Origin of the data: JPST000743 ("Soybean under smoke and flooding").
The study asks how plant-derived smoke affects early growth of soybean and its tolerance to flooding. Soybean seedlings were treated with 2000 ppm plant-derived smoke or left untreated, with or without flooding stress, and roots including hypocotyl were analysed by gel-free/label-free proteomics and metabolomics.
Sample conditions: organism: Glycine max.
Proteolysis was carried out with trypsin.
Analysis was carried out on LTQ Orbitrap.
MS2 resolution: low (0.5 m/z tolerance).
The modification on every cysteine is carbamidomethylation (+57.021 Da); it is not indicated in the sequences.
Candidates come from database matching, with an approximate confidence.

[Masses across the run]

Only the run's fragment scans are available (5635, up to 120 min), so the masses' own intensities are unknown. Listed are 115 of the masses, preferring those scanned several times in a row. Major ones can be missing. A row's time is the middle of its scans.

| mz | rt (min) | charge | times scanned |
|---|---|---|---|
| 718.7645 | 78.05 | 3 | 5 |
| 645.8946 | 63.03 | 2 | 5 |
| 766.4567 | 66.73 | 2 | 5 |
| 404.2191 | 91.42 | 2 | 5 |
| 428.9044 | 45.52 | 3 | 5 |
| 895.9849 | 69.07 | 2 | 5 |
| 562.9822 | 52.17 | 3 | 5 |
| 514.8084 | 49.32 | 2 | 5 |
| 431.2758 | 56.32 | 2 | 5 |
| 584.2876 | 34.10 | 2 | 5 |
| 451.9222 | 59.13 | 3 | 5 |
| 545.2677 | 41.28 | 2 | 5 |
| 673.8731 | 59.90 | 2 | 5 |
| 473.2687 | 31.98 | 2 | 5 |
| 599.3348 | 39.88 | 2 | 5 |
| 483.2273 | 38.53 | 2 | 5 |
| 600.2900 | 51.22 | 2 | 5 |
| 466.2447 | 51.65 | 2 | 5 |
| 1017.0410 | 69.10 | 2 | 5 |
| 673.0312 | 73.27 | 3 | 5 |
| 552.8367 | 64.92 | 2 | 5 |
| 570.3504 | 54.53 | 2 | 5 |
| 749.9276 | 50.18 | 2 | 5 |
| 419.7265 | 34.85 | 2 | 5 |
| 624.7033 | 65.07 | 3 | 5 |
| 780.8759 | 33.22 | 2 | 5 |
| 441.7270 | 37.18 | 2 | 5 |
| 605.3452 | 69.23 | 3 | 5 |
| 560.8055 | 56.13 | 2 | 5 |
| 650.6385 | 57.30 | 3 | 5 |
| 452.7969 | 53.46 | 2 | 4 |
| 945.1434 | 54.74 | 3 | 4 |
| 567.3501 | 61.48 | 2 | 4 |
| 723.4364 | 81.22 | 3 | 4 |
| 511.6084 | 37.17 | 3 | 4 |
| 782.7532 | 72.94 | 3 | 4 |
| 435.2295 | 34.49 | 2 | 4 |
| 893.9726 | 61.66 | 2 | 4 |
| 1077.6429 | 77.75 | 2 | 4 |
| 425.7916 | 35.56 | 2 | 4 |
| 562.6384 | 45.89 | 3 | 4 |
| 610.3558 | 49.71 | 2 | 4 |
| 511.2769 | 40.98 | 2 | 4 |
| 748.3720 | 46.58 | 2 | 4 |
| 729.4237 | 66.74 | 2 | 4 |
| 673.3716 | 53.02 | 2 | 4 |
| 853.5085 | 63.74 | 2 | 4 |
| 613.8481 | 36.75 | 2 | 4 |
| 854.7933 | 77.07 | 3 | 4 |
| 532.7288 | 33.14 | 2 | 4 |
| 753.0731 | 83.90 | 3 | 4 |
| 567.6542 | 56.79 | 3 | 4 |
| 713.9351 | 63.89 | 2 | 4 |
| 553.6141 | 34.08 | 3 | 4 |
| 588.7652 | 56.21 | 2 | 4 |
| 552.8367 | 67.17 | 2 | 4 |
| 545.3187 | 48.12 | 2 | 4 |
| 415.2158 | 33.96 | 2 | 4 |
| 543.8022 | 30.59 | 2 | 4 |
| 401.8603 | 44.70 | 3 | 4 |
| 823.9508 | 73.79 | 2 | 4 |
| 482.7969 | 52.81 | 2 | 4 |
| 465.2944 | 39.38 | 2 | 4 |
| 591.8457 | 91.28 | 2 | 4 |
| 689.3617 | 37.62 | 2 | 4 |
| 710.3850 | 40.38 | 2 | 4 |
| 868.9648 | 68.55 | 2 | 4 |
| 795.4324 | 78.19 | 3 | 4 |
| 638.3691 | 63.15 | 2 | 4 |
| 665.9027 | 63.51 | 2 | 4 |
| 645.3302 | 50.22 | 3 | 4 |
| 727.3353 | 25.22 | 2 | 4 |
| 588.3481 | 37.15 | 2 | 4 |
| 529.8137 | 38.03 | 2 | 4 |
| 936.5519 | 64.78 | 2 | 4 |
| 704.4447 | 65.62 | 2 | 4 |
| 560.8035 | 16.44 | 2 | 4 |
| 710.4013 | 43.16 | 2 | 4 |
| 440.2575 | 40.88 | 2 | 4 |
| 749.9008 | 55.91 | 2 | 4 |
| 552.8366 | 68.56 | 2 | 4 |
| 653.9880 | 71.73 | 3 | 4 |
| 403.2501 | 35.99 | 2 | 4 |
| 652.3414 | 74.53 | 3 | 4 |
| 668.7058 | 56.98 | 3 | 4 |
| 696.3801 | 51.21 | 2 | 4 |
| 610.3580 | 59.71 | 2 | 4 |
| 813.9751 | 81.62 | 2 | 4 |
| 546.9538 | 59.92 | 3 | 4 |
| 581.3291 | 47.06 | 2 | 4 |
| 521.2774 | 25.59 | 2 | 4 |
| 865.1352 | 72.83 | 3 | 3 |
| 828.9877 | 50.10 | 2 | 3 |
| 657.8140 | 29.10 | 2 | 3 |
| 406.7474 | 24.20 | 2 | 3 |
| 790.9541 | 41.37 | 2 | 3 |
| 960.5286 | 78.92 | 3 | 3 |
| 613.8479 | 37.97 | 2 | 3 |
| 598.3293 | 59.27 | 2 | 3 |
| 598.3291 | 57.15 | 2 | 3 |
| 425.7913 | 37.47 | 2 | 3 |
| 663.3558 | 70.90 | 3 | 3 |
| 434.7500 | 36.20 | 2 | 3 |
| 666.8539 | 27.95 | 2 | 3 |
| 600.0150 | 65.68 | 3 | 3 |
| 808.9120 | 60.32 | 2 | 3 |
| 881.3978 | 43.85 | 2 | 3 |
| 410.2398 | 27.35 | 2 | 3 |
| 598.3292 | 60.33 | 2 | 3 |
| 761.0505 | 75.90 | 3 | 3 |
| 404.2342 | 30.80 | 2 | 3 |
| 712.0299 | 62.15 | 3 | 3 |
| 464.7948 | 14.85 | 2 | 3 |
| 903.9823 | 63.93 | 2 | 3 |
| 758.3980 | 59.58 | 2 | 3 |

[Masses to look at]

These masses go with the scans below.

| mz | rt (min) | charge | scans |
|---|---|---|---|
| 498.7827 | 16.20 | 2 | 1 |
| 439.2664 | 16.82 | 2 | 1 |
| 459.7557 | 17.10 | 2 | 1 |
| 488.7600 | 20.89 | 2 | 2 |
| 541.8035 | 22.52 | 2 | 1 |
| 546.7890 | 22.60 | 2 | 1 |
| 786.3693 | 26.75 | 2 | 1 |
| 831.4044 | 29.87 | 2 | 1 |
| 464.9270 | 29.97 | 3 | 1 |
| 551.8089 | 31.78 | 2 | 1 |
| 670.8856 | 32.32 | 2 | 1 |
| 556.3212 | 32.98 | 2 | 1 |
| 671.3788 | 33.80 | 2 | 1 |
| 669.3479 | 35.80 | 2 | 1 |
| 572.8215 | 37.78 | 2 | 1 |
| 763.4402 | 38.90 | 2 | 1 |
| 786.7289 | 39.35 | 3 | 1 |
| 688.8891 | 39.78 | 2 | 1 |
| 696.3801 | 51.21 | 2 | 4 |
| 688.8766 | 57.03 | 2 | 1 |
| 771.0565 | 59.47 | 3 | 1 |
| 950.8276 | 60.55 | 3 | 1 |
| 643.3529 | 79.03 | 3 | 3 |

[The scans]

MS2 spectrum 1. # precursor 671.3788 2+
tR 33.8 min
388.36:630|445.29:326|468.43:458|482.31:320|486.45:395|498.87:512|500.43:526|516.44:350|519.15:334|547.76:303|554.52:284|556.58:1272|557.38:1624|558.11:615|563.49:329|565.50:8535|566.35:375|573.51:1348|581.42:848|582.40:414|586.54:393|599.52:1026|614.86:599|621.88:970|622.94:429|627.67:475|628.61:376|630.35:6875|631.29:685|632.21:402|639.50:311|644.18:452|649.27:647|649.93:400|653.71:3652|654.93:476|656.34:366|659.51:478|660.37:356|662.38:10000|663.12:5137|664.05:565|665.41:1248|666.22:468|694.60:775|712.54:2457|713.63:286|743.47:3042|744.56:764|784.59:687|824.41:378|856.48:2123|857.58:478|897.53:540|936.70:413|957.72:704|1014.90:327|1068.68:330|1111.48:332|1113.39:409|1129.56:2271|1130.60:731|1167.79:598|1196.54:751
Matched peaks: 388.36: y3 | 516.44: y4 | 573.51: y5 | 630.35: y6 | 743.47: y7 | 856.48: y8 | 957.72: y9 | 1129.56: y11 | 565.50: y11++ | 621.88: y12++ | 486.45: b5 | 599.52: b6 | 712.54: b7 | 1068.68: b11 | 1167.79: b12 | 468.43: b5-H2O | 581.42: b6-H2O | 694.60: b7-H2O | 936.70: b10-H2O | 556.58: y11-H2O++ or y5-NH3 | 662.38: prec-H2O++ | 631.29: y6 M+1 | 713.63: b7 M+1 | 744.56: y7 M+1 | 857.58: y8 M+1 | 1130.60: y11 M+1
Best hit: VLN(deam)GTLLGGQNVR (confidence 98%)

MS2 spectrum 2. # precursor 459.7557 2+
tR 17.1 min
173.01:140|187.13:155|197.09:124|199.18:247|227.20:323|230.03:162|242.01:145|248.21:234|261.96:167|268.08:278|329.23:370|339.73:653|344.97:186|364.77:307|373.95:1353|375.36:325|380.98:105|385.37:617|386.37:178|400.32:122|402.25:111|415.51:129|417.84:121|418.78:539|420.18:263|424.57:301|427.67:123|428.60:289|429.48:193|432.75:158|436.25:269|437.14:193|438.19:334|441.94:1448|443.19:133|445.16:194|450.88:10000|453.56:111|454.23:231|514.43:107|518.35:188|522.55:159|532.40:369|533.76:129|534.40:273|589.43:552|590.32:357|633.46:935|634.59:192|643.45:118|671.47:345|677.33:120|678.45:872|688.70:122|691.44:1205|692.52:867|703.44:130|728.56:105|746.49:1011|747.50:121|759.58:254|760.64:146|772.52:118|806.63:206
Matched peaks: 248.21: y2 | 385.37: y3 | 532.40: y4 | 633.46: y5 | 746.49: y6 | 373.95: y6++ | 534.40: b5 | 671.47: b6 | 450.88: prec-H2O++ | 386.37: y3 M+1 | 634.59: y5 M+1 | 747.50: y6 M+1
Best hit: ATLTFHTK (confidence 99%)

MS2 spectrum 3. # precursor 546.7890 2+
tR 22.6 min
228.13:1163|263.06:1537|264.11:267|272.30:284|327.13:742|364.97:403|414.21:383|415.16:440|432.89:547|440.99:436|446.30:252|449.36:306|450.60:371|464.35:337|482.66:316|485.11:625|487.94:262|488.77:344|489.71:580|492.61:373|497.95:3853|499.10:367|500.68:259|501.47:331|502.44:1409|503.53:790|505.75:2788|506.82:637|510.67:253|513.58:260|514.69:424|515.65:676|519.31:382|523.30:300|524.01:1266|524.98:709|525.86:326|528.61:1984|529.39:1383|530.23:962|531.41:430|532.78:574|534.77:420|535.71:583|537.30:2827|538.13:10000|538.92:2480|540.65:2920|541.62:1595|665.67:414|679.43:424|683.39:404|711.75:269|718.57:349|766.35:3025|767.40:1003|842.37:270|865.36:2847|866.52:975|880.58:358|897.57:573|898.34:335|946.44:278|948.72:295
Matched peaks: 464.35: y4 | 679.43: y6 | 766.35: y7 | 865.36: y8 | 228.13: b2 | 327.13: b3 | 414.21: b4 | 946.44: b9 | 446.30: y4-H2O | 842.37: b8-NH3 | 538.13: prec-H2O++ | 767.40: y7 M+1 | 866.52: y8 M+1
Best hit: LNVSNTVMSK (confidence 99%)

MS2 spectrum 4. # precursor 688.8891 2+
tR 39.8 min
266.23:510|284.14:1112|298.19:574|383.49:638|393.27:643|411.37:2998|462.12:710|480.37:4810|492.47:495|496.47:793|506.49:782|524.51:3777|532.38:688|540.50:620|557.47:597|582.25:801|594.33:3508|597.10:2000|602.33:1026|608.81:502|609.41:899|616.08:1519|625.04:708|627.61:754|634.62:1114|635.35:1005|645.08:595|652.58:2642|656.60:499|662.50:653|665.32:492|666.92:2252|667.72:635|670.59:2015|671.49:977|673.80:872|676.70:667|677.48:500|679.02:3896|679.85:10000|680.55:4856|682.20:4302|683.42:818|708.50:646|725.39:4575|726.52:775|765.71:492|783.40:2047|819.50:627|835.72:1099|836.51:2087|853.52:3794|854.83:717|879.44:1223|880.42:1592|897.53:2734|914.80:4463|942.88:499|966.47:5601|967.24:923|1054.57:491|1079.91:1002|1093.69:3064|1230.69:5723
Matched peaks: 284.14: y2 | 480.37: y4 | 594.33: y5 | 725.39: y6 | 853.52: y7 | 966.47: y8 | 540.50: y9++ | 597.10: y10++ | 298.19: b3 | 411.37: b4 | 524.51: b5 | 652.58: b6 | 783.40: b7 | 897.53: b8 | 1093.69: b10 | 1230.69: b11 | 616.08: b11++ | 266.23: y2-H2O | 708.50: y6-NH3 | 836.51: y7-NH3 | 393.27: b4-H2O | 506.49: b5-H2O | 634.62: b6-H2O | 635.35: b6-NH3 | 879.44: b8-H2O | 880.42: b8-NH3 | 496.47: a5 | 679.85: prec-H2O++ | 726.52: y6 M+1
Best hit: SPLLLQMNPVHK (confidence 99%)

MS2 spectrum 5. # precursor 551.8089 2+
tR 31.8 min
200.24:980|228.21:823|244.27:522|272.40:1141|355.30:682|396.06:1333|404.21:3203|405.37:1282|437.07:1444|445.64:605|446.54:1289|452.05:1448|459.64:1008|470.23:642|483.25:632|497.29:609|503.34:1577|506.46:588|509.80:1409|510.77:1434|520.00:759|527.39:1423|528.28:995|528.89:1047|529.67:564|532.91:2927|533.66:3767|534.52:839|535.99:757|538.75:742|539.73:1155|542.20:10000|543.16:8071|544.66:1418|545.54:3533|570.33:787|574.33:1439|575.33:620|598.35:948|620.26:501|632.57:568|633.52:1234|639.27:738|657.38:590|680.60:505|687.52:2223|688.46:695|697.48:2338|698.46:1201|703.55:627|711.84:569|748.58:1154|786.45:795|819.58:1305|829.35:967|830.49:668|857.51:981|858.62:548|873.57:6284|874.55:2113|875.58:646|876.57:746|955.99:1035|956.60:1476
Matched peaks: 446.54: y4 | 533.66: y5 | 748.58: y8 | 819.58: y9 | 355.30: b4 | 483.25: b6 | 570.33: b7 | 657.38: b8 | 956.60: b11 | 639.27: b8-H2O | 534.52: y5 M+1
Best hit: (ac)-AAVAGASSSVIK (confidence 99%)

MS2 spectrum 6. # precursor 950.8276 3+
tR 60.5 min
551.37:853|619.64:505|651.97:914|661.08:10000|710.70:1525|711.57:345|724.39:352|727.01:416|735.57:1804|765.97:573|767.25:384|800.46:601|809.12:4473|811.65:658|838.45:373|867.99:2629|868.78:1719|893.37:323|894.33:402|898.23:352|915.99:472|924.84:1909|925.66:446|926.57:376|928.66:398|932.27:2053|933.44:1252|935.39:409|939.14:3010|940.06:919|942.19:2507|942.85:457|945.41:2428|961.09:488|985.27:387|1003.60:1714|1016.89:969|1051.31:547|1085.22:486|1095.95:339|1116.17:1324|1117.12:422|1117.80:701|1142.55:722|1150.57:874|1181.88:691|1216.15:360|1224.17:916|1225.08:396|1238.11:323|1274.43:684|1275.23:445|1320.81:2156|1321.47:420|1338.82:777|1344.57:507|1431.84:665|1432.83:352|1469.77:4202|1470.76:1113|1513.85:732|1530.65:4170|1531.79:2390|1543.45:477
Matched peaks: 551.37: y4 | 838.45: y7 | 1320.81: y12 | 661.08: y12++ | 710.70: y13++ | 867.99: y16++ | 924.84: y17++ | 1016.89: y19++ | 932.27: b8 | 1003.60: b9 | 1344.57: b12 | 1431.84: b13 | 1530.65: b14 | 765.97: b14++ | 1150.57: b22++ | 1224.17: b23++ | 1338.82: b25++ | 933.44: b8 M+1 | 1432.83: b13 M+1 | 1531.79: b14 M+1
Best hit: FQTLEEAIALNNSVPQGLSSSIFTQR (confidence 99%)

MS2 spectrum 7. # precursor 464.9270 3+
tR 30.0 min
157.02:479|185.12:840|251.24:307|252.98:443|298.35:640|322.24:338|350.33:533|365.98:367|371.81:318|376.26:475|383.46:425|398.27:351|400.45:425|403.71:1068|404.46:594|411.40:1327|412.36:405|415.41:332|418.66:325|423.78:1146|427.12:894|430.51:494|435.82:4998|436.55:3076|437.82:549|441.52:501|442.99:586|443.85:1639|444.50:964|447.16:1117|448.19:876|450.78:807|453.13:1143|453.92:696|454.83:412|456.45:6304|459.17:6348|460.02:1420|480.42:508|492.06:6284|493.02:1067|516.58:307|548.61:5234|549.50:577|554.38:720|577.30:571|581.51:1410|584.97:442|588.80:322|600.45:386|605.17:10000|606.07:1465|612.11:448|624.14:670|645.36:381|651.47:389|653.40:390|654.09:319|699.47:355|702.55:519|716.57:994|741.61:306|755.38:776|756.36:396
Compared with scan 4, the neutral mass is about 16.00 Da heavier. The peaks in common include scan 4's b4 and y4. Shifted by that mass, divided by the ion's charge: scan 4's y9++ to 548.61, y10++ to 605.17.
Matched peaks: 480.42: y4 | 492.06: y8++ | 548.61: y9++ | 605.17: y10++ | 403.71: y10+++ | 653.40: y11++ | 185.12: b2 | 411.40: b4 | 459.17: prec-H2O+++ | 412.36: b4 M+1
Best hit: SPLLLQM(ox)NPVHK (confidence 99%)

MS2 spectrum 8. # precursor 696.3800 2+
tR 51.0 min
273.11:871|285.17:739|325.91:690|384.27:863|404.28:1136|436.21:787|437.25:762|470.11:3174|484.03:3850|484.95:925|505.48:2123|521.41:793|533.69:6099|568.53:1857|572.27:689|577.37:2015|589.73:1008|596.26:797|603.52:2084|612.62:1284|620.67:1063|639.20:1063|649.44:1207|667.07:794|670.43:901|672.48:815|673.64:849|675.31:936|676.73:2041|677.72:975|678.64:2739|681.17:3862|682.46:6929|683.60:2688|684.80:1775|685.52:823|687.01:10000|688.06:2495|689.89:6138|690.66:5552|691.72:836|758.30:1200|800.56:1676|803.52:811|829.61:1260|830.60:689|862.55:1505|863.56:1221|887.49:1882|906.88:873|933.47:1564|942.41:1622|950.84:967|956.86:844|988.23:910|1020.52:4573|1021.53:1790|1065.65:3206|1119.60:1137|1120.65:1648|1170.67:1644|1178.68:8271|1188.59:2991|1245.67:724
Matched peaks: 404.28: y4 | 505.48: y5 | 803.52: y8 | 950.84: y9 | 1065.65: y10 | 533.69: y10++ | 1178.68: y11 | 887.49: b8 | 1188.59: b11 | 1245.67: b12 | 672.48: y7-NH3 | 933.47: y9-NH3 | 572.27: b5-NH3 | 685.52: b6-H2O | 1170.67: b11-H2O | 687.01: prec-H2O++
Best hit: NVLDFNAITSIGK (confidence 99%)

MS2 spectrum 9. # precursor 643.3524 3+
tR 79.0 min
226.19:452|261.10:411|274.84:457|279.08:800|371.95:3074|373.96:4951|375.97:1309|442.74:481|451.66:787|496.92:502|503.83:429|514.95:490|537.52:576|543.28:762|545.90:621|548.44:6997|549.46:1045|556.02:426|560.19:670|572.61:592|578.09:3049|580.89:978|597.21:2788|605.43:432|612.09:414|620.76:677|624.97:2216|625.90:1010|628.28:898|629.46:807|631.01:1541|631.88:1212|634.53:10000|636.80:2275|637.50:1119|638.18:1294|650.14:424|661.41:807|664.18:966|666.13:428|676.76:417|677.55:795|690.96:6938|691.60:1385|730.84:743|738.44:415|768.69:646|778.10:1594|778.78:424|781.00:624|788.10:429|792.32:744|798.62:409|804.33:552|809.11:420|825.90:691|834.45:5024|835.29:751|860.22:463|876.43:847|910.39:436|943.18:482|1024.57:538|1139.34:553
Matched peaks: 226.19: y3++ | 548.44: y4 | 661.41: y5 | 664.18: y10++ | 778.10: y12++ | 834.45: y13++ | 261.10: b2 | 373.96: b3 | 876.43: b7 | 578.09: b9++ | 634.53: b10++ | 690.96: b11++ | 637.50: prec-H2O+++ | 549.46: y4 M+1
Best hit: LFILDHHDYLIPYLR (confidence 99%)

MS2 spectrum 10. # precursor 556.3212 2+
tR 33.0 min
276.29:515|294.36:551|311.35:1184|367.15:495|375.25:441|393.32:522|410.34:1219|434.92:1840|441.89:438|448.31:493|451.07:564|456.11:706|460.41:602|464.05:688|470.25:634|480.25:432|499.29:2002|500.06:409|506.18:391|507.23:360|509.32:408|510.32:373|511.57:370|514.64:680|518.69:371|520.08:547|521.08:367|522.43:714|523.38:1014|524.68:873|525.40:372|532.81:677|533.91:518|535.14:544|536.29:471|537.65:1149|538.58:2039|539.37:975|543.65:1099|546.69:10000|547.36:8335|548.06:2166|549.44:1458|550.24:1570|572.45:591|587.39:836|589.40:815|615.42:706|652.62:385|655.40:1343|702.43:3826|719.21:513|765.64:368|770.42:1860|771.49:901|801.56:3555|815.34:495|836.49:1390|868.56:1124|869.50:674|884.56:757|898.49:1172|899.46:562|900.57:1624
Matched peaks: 276.29: y2 | 460.41: y4 | 589.40: y5 | 702.43: y6 | 801.56: y7 | 900.57: y8 | 499.29: y9++ | 311.35: b3 | 410.34: b4 | 523.38: b5 | 765.64: b7 | 836.49: b8 | 393.32: b4-NH3 | 547.36: prec-H2O++
Best hit: NPVVIEIAEK (confidence 99%)

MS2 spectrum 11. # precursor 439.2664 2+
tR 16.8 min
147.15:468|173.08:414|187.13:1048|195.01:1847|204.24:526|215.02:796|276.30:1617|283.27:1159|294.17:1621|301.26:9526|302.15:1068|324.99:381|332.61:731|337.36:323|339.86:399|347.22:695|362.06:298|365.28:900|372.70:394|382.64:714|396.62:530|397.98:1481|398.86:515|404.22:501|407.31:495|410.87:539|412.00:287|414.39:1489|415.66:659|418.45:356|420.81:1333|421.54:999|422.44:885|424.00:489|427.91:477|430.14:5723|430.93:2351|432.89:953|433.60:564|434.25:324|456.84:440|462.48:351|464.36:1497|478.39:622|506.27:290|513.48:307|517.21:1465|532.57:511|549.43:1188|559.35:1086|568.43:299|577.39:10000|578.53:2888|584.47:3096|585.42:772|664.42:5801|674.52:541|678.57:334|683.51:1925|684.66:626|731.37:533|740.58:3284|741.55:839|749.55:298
Matched peaks: 147.15: y1 | 204.24: y2 | 301.26: y3 | 414.39: y4 | 513.48: y5 | 584.47: y6 | 683.51: y7 | 740.58: y8 | 294.17: b3 | 365.28: b4 | 464.36: b5 | 577.39: b6 | 674.52: b7 | 187.13: y2-NH3 | 283.27: y3-H2O | 276.30: b3-H2O | 347.22: b4-H2O | 559.35: b6-H2O | 549.43: a6 | 430.14: prec-H2O++ | 578.53: b6 M+1 | 585.42: y6 M+1 | 684.66: y7 M+1 | 741.55: y8 M+1
Best hit: HGVAVIPGK (confidence 99%)

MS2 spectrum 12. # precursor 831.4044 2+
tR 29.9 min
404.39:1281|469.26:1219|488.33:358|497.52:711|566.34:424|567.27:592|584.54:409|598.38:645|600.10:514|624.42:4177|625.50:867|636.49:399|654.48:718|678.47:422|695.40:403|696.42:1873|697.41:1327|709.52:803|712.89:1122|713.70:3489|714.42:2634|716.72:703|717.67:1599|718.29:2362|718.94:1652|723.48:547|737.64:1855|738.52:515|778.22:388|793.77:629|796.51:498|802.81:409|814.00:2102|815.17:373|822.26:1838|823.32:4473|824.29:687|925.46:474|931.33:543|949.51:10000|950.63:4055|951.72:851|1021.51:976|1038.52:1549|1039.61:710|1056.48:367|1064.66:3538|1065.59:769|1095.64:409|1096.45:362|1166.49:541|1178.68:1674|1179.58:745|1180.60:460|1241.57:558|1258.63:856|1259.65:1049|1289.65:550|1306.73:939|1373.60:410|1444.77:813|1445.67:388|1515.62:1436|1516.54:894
Matched peaks: 404.39: y4 | 567.27: y5 | 624.42: y6 | 737.64: y7 | 949.51: y9 | 1064.66: y10 | 1178.68: y11 | 1306.73: y12 | 598.38: b5 | 713.70: b6 | 925.46: b8 | 1038.52: b9 | 1095.64: b10 | 1258.63: b11 | 1373.60: b12 | 1444.77: b13 | 1515.62: b14 | 1289.65: y12-NH3 | 709.52: y13-H2O++ | 695.40: b6-H2O | 696.42: b6-NH3 | 1021.51: b9-NH3 | 1241.57: b11-NH3 | 625.50: y6 M+1 | 738.52: y7 M+1 | 950.63: y9 M+1 | 1039.61: b9 M+1 | 1065.59: y10 M+1 | 1179.58: y11 M+1 | 1445.67: b13 M+1 | 1516.54: b14 M+1
Best hit: LLEQNDPDLGYDAAK (confidence 99%)

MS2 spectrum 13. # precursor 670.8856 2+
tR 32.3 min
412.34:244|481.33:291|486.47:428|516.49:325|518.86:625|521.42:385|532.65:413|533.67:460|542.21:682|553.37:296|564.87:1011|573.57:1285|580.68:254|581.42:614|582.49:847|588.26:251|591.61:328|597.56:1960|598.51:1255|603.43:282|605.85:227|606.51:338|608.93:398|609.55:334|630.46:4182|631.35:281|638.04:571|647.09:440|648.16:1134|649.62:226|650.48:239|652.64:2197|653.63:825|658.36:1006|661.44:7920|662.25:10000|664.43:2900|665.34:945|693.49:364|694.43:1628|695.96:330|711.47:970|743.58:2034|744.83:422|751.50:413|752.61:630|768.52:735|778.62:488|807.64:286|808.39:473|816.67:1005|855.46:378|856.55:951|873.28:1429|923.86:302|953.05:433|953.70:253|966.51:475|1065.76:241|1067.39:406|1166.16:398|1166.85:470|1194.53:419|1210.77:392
Compared with scan 1, the neutral mass is about 0.99 Da lighter. Recurring here: that scan's y4, y5, y6, y7 and y8.
Matched peaks: 516.49: y4 | 573.57: y5 | 630.46: y6 | 743.58: y7 | 856.55: y8 | 564.87: y11++ | 711.47: b7 | 768.52: b8 | 953.70: b10 | 1166.85: b12 | 581.42: b6-NH3 | 693.49: b7-H2O | 694.43: b7-NH3 | 751.50: b8-NH3 | 807.64: b9-H2O | 662.25: prec-H2O++ | 631.35: y6 M+1
Best hit: VLNGTLLGGQNVR (confidence 99%)

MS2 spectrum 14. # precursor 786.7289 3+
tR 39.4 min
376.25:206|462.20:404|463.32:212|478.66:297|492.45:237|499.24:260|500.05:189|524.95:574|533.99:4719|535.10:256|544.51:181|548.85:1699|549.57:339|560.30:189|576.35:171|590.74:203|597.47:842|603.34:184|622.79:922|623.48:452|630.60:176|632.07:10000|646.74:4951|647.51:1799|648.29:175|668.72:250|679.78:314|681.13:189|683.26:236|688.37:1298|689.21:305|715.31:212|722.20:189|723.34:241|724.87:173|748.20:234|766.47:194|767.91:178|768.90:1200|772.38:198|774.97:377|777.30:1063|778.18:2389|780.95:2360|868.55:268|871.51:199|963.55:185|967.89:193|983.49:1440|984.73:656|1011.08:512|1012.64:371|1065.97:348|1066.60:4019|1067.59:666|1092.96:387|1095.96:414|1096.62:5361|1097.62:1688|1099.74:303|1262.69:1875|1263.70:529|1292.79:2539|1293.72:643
Matched peaks: 868.55: y7 | 1066.60: y9 | 533.99: y9++ | 1262.69: y11 | 632.07: y11++ | 688.37: y12++ | 983.49: b9 | 492.45: b9++ | 1096.62: b10 | 548.85: b10++ | 597.47: b11++ | 1292.79: b12 | 646.74: b12++ | 1011.08: b19++ | 622.79: y11-H2O++ | 780.95: prec-H2O+++ | 1067.59: y9 M+1 | 1097.62: b10 M+1 | 1263.70: y11 M+1 | 1293.72: b12 M+1
Best hit: IVQYHDGGIIPVPTADNTEYR (confidence 90%)

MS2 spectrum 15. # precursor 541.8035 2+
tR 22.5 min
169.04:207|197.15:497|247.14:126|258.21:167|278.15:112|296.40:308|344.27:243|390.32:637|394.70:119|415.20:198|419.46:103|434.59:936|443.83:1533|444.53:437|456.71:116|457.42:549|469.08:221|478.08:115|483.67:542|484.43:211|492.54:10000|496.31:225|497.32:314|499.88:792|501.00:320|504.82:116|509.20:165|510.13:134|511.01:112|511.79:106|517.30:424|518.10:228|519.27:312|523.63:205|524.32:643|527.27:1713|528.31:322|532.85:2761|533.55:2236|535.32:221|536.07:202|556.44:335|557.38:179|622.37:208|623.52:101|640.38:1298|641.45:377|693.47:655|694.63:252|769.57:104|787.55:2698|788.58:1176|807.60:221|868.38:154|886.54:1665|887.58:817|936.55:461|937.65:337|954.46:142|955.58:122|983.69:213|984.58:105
Matched peaks: 390.32: y3 | 527.27: y4 | 640.38: y5 | 787.55: y6 | 886.54: y7 | 443.83: y7++ | 983.69: y8 | 492.54: y8++ | 197.15: b2 | 296.40: b3 | 556.44: b5 | 693.47: b6 | 807.60: b7 | 936.55: b8 | 622.37: y5-H2O | 532.85: prec-H2O++ | 528.31: y4 M+1 | 623.52: y5-H2O M+1 | 641.45: y5 M+1 | 694.63: b6 M+1 | 788.58: y6 M+1 | 887.58: y7 M+1 | 937.65: b8 M+1 | 984.58: y8 M+1
Best hit: VPVFIHNEK (confidence 90%)

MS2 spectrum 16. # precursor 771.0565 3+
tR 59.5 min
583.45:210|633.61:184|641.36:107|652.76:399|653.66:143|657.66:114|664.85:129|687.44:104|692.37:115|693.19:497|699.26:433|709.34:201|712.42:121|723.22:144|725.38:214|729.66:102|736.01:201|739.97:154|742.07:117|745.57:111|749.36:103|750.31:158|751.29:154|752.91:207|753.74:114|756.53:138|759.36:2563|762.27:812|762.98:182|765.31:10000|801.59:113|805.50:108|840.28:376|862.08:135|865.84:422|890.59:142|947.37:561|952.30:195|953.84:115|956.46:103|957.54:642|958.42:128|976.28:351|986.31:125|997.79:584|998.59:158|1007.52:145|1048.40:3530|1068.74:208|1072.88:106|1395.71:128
Matched peaks: 976.28: y8 | 652.76: y11++ | 709.34: y12++ | 865.84: y15++ | 947.37: y16++ | 997.79: y17++ | 1048.40: y18++ | 699.26: y18+++ | 840.28: b15++ | 765.31: prec-H2O+++
Best hit: SETTYQIALSIKDEVEDLEK (confidence 99%)

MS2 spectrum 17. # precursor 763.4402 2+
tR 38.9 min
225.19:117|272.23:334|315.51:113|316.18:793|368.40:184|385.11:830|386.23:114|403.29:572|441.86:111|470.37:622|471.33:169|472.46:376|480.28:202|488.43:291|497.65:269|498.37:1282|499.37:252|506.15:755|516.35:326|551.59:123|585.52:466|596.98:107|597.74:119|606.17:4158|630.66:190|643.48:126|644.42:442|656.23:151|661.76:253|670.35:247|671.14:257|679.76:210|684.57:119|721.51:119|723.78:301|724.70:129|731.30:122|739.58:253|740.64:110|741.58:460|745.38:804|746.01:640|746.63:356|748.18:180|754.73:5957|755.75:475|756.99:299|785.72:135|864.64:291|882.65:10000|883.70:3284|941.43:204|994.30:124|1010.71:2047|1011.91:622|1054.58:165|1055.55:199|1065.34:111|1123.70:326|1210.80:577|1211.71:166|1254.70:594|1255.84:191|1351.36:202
Matched peaks: 272.23: y2 | 472.46: y4 | 585.52: y5 | 882.65: y8 | 1010.71: y9 | 1123.70: y10 | 1210.80: y11 | 606.17: y11++ | 316.18: b2 | 403.29: b3 | 516.35: b4 | 644.42: b5 | 741.58: b6 | 1254.70: b11 | 864.64: y8-H2O | 385.11: b3-H2O | 498.37: b4-H2O | 488.43: a4 | 754.73: prec-H2O++ | 386.23: b3-H2O M+1 | 499.37: b4-H2O M+1 | 883.70: y8 M+1 | 1211.71: y11 M+1 | 1255.84: b11 M+1
Best hit: WESIKPTVITVPR (confidence 99%)

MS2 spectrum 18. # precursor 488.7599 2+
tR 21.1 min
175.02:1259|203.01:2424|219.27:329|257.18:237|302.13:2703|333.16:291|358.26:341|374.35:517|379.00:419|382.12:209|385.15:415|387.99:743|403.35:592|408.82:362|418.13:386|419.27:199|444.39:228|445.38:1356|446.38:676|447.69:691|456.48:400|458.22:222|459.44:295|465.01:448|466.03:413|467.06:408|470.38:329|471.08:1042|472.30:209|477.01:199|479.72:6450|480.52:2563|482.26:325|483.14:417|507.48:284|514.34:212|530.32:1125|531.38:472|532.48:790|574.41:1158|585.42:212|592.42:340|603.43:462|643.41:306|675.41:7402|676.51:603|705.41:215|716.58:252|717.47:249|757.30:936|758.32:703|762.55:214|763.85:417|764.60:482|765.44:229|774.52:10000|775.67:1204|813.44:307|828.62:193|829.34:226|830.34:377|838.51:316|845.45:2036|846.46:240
Matched peaks: 374.35: y3 | 445.38: y4 | 574.41: y5 | 675.41: y6 | 774.52: y7 | 845.45: y8 | 203.01: b2 | 302.13: b3 | 403.35: b4 | 603.43: b6 | 830.34: b8 | 828.62: y8-NH3 | 514.34: b5-H2O | 585.42: b6-H2O | 813.44: b8-NH3 | 175.02: a2 | 479.72: prec-H2O++ | 676.51: y6 M+1 | 775.67: y7 M+1 | 846.46: y8 M+1
Best hit: MAVTEANLK (confidence 99%)

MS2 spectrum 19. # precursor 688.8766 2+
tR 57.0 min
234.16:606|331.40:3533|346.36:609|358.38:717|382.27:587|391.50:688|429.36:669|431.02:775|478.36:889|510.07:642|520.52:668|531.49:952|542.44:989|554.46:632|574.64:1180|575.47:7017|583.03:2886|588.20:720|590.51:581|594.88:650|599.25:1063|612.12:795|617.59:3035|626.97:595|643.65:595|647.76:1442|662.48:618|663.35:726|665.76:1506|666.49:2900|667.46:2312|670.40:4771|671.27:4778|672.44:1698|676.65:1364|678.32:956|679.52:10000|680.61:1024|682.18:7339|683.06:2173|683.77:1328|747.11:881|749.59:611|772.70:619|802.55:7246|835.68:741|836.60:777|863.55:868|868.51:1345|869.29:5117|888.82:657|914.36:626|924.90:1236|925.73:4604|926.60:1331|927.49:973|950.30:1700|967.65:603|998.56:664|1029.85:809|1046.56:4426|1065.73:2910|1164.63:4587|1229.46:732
Matched peaks: 234.16: y2 | 331.40: y3 | 478.36: y4 | 575.47: y5 | 835.68: y7 | 1065.73: y9 | 1164.63: y10 | 583.03: y10++ | 542.44: b5 | 802.55: b7 | 1046.56: b9 | 679.52: prec-H2O++
Best hit: LVVDDFLPFPSK (confidence 99%)

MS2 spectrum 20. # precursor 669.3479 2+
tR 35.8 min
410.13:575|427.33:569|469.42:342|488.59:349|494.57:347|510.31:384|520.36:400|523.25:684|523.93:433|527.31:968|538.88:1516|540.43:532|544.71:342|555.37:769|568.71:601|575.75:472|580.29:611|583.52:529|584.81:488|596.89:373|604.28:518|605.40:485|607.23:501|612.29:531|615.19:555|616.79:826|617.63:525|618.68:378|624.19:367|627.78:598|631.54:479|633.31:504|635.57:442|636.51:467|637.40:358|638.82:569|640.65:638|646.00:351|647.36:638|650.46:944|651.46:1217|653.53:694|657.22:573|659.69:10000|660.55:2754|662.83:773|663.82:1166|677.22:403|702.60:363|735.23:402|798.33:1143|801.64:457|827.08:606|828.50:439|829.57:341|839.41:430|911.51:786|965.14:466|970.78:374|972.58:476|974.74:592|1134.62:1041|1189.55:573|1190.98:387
Matched peaks: 798.33: y7 | 911.51: y8 | 427.33: b5 | 540.43: b6 | 1134.62: b11 | 410.13: b5-NH3 | 523.25: b6-NH3 | 580.29: b7-NH3
Best hit: ANAVALGNYLM(ox)GK (confidence 90%)

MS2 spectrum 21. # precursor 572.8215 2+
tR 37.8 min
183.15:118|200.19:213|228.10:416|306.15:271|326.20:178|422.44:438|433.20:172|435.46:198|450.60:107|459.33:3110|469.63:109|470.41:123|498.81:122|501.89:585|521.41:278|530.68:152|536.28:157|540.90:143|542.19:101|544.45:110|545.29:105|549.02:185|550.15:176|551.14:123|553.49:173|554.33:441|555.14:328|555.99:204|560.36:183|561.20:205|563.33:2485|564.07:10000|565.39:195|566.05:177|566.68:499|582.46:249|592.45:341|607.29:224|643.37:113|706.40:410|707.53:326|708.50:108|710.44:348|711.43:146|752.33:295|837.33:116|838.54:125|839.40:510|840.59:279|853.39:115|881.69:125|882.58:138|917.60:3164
Matched peaks: 422.44: y3 | 521.41: y4 | 592.45: y5 | 917.60: y8 | 459.33: y8++ | 228.10: b2 | 706.40: b7-NH3 | 200.19: a2 | 564.07: prec-H2O++
Best hit: QVPIDAVFQK (confidence 99%)

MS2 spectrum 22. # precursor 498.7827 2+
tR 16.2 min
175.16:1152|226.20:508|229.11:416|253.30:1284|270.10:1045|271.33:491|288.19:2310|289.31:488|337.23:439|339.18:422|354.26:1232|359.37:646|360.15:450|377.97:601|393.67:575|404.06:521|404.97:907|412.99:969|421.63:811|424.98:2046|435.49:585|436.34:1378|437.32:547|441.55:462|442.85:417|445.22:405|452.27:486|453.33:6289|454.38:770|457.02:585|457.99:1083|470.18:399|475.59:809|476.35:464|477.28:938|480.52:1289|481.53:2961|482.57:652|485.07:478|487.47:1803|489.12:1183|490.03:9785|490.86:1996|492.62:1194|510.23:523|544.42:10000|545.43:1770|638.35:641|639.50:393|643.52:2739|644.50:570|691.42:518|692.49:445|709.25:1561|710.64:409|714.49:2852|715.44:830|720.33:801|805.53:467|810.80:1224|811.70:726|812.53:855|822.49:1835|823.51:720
Matched peaks: 175.16: y1 | 288.19: y2 | 359.37: y3 | 487.47: y4 | 544.42: y5 | 643.52: y6 | 714.49: y7 | 354.26: b4 | 453.33: b5 | 638.35: b7 | 822.49: b9 | 337.23: b4-NH3 | 436.34: b5-NH3 | 691.42: b8-H2O | 805.53: b9-NH3 | 490.03: prec-H2O++ | 437.32: b5-NH3 M+1 | 454.38: b5 M+1 | 545.43: y5 M+1 | 644.50: y6 M+1 | 715.44: y7 M+1 | 823.51: b9 M+1
Best hit: GPQAVGQAIR (confidence 99%)

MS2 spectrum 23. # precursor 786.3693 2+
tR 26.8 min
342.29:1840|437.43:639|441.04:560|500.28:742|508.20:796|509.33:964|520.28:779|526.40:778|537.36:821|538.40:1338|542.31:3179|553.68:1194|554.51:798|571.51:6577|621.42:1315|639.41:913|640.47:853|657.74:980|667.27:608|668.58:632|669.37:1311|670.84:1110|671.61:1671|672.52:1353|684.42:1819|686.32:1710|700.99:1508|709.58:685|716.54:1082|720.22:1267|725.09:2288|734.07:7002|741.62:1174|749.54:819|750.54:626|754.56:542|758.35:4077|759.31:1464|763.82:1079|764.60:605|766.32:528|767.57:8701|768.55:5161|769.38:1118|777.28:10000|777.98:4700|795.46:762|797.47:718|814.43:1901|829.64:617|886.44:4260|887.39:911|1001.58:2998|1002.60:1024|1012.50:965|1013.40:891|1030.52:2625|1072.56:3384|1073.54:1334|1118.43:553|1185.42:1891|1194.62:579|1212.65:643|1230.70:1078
Matched peaks: 342.29: y3 | 542.31: y5 | 671.61: y6 | 758.35: y7 | 829.64: y8 | 886.44: y9 | 1001.58: y10 | 1072.56: y11 | 1185.42: y12 | 700.99: y14++ | 500.28: b5 | 571.51: b6 | 686.32: b7 | 814.43: b9 | 1030.52: b11 | 1230.70: b13 | 684.42: b14++ | 734.07: b15++ | 437.43: y4-H2O | 669.37: b7-NH3 | 797.47: b9-NH3 | 1012.50: b11-H2O | 1212.65: b13-H2O | 777.28: prec-H2O++ | 759.31: y7 M+1 | 887.39: y9 M+1 | 1002.60: y10 M+1 | 1073.54: y11 M+1
Best hit: GNSQLADGASESLHVS (confidence 99%)

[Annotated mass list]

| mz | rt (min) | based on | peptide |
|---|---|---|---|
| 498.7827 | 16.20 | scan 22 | GPQAVGQAIR |
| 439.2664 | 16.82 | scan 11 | HGVAVIPGK |
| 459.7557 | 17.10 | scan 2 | ATLTFHTK |
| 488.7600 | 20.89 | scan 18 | MAVTEANLK |
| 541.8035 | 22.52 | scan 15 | VPVFIHNEK |
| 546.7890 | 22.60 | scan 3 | LNVSNTVMSK |
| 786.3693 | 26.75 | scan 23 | GNSQLADGASESLHVS |
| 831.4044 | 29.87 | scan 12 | LLEQNDPDLGYDAAK |
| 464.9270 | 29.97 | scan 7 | SPLLLQM(ox)NPVHK |
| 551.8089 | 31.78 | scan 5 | (ac)-AAVAGASSSVIK |
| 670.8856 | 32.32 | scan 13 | VLNGTLLGGQNVR |
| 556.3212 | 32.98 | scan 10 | NPVVIEIAEK |
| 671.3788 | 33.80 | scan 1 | VLN(deam)GTLLGGQNVR |
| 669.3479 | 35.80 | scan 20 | ANAVALGNYLM(ox)GK |
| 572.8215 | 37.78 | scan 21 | QVPIDAVFQK |
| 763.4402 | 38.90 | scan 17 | WESIKPTVITVPR |
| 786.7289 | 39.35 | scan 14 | IVQYHDGGIIPVPTADNTEYR |
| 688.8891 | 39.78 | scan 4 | SPLLLQMNPVHK |
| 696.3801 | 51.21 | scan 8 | NVLDFNAITSIGK |
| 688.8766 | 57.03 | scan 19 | LVVDDFLPFPSK |
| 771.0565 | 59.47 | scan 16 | SETTYQIALSIKDEVEDLEK |
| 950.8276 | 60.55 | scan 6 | FQTLEEAIALNNSVPQGLSSSIFTQR |
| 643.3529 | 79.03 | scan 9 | LFILDHHDYLIPYLR |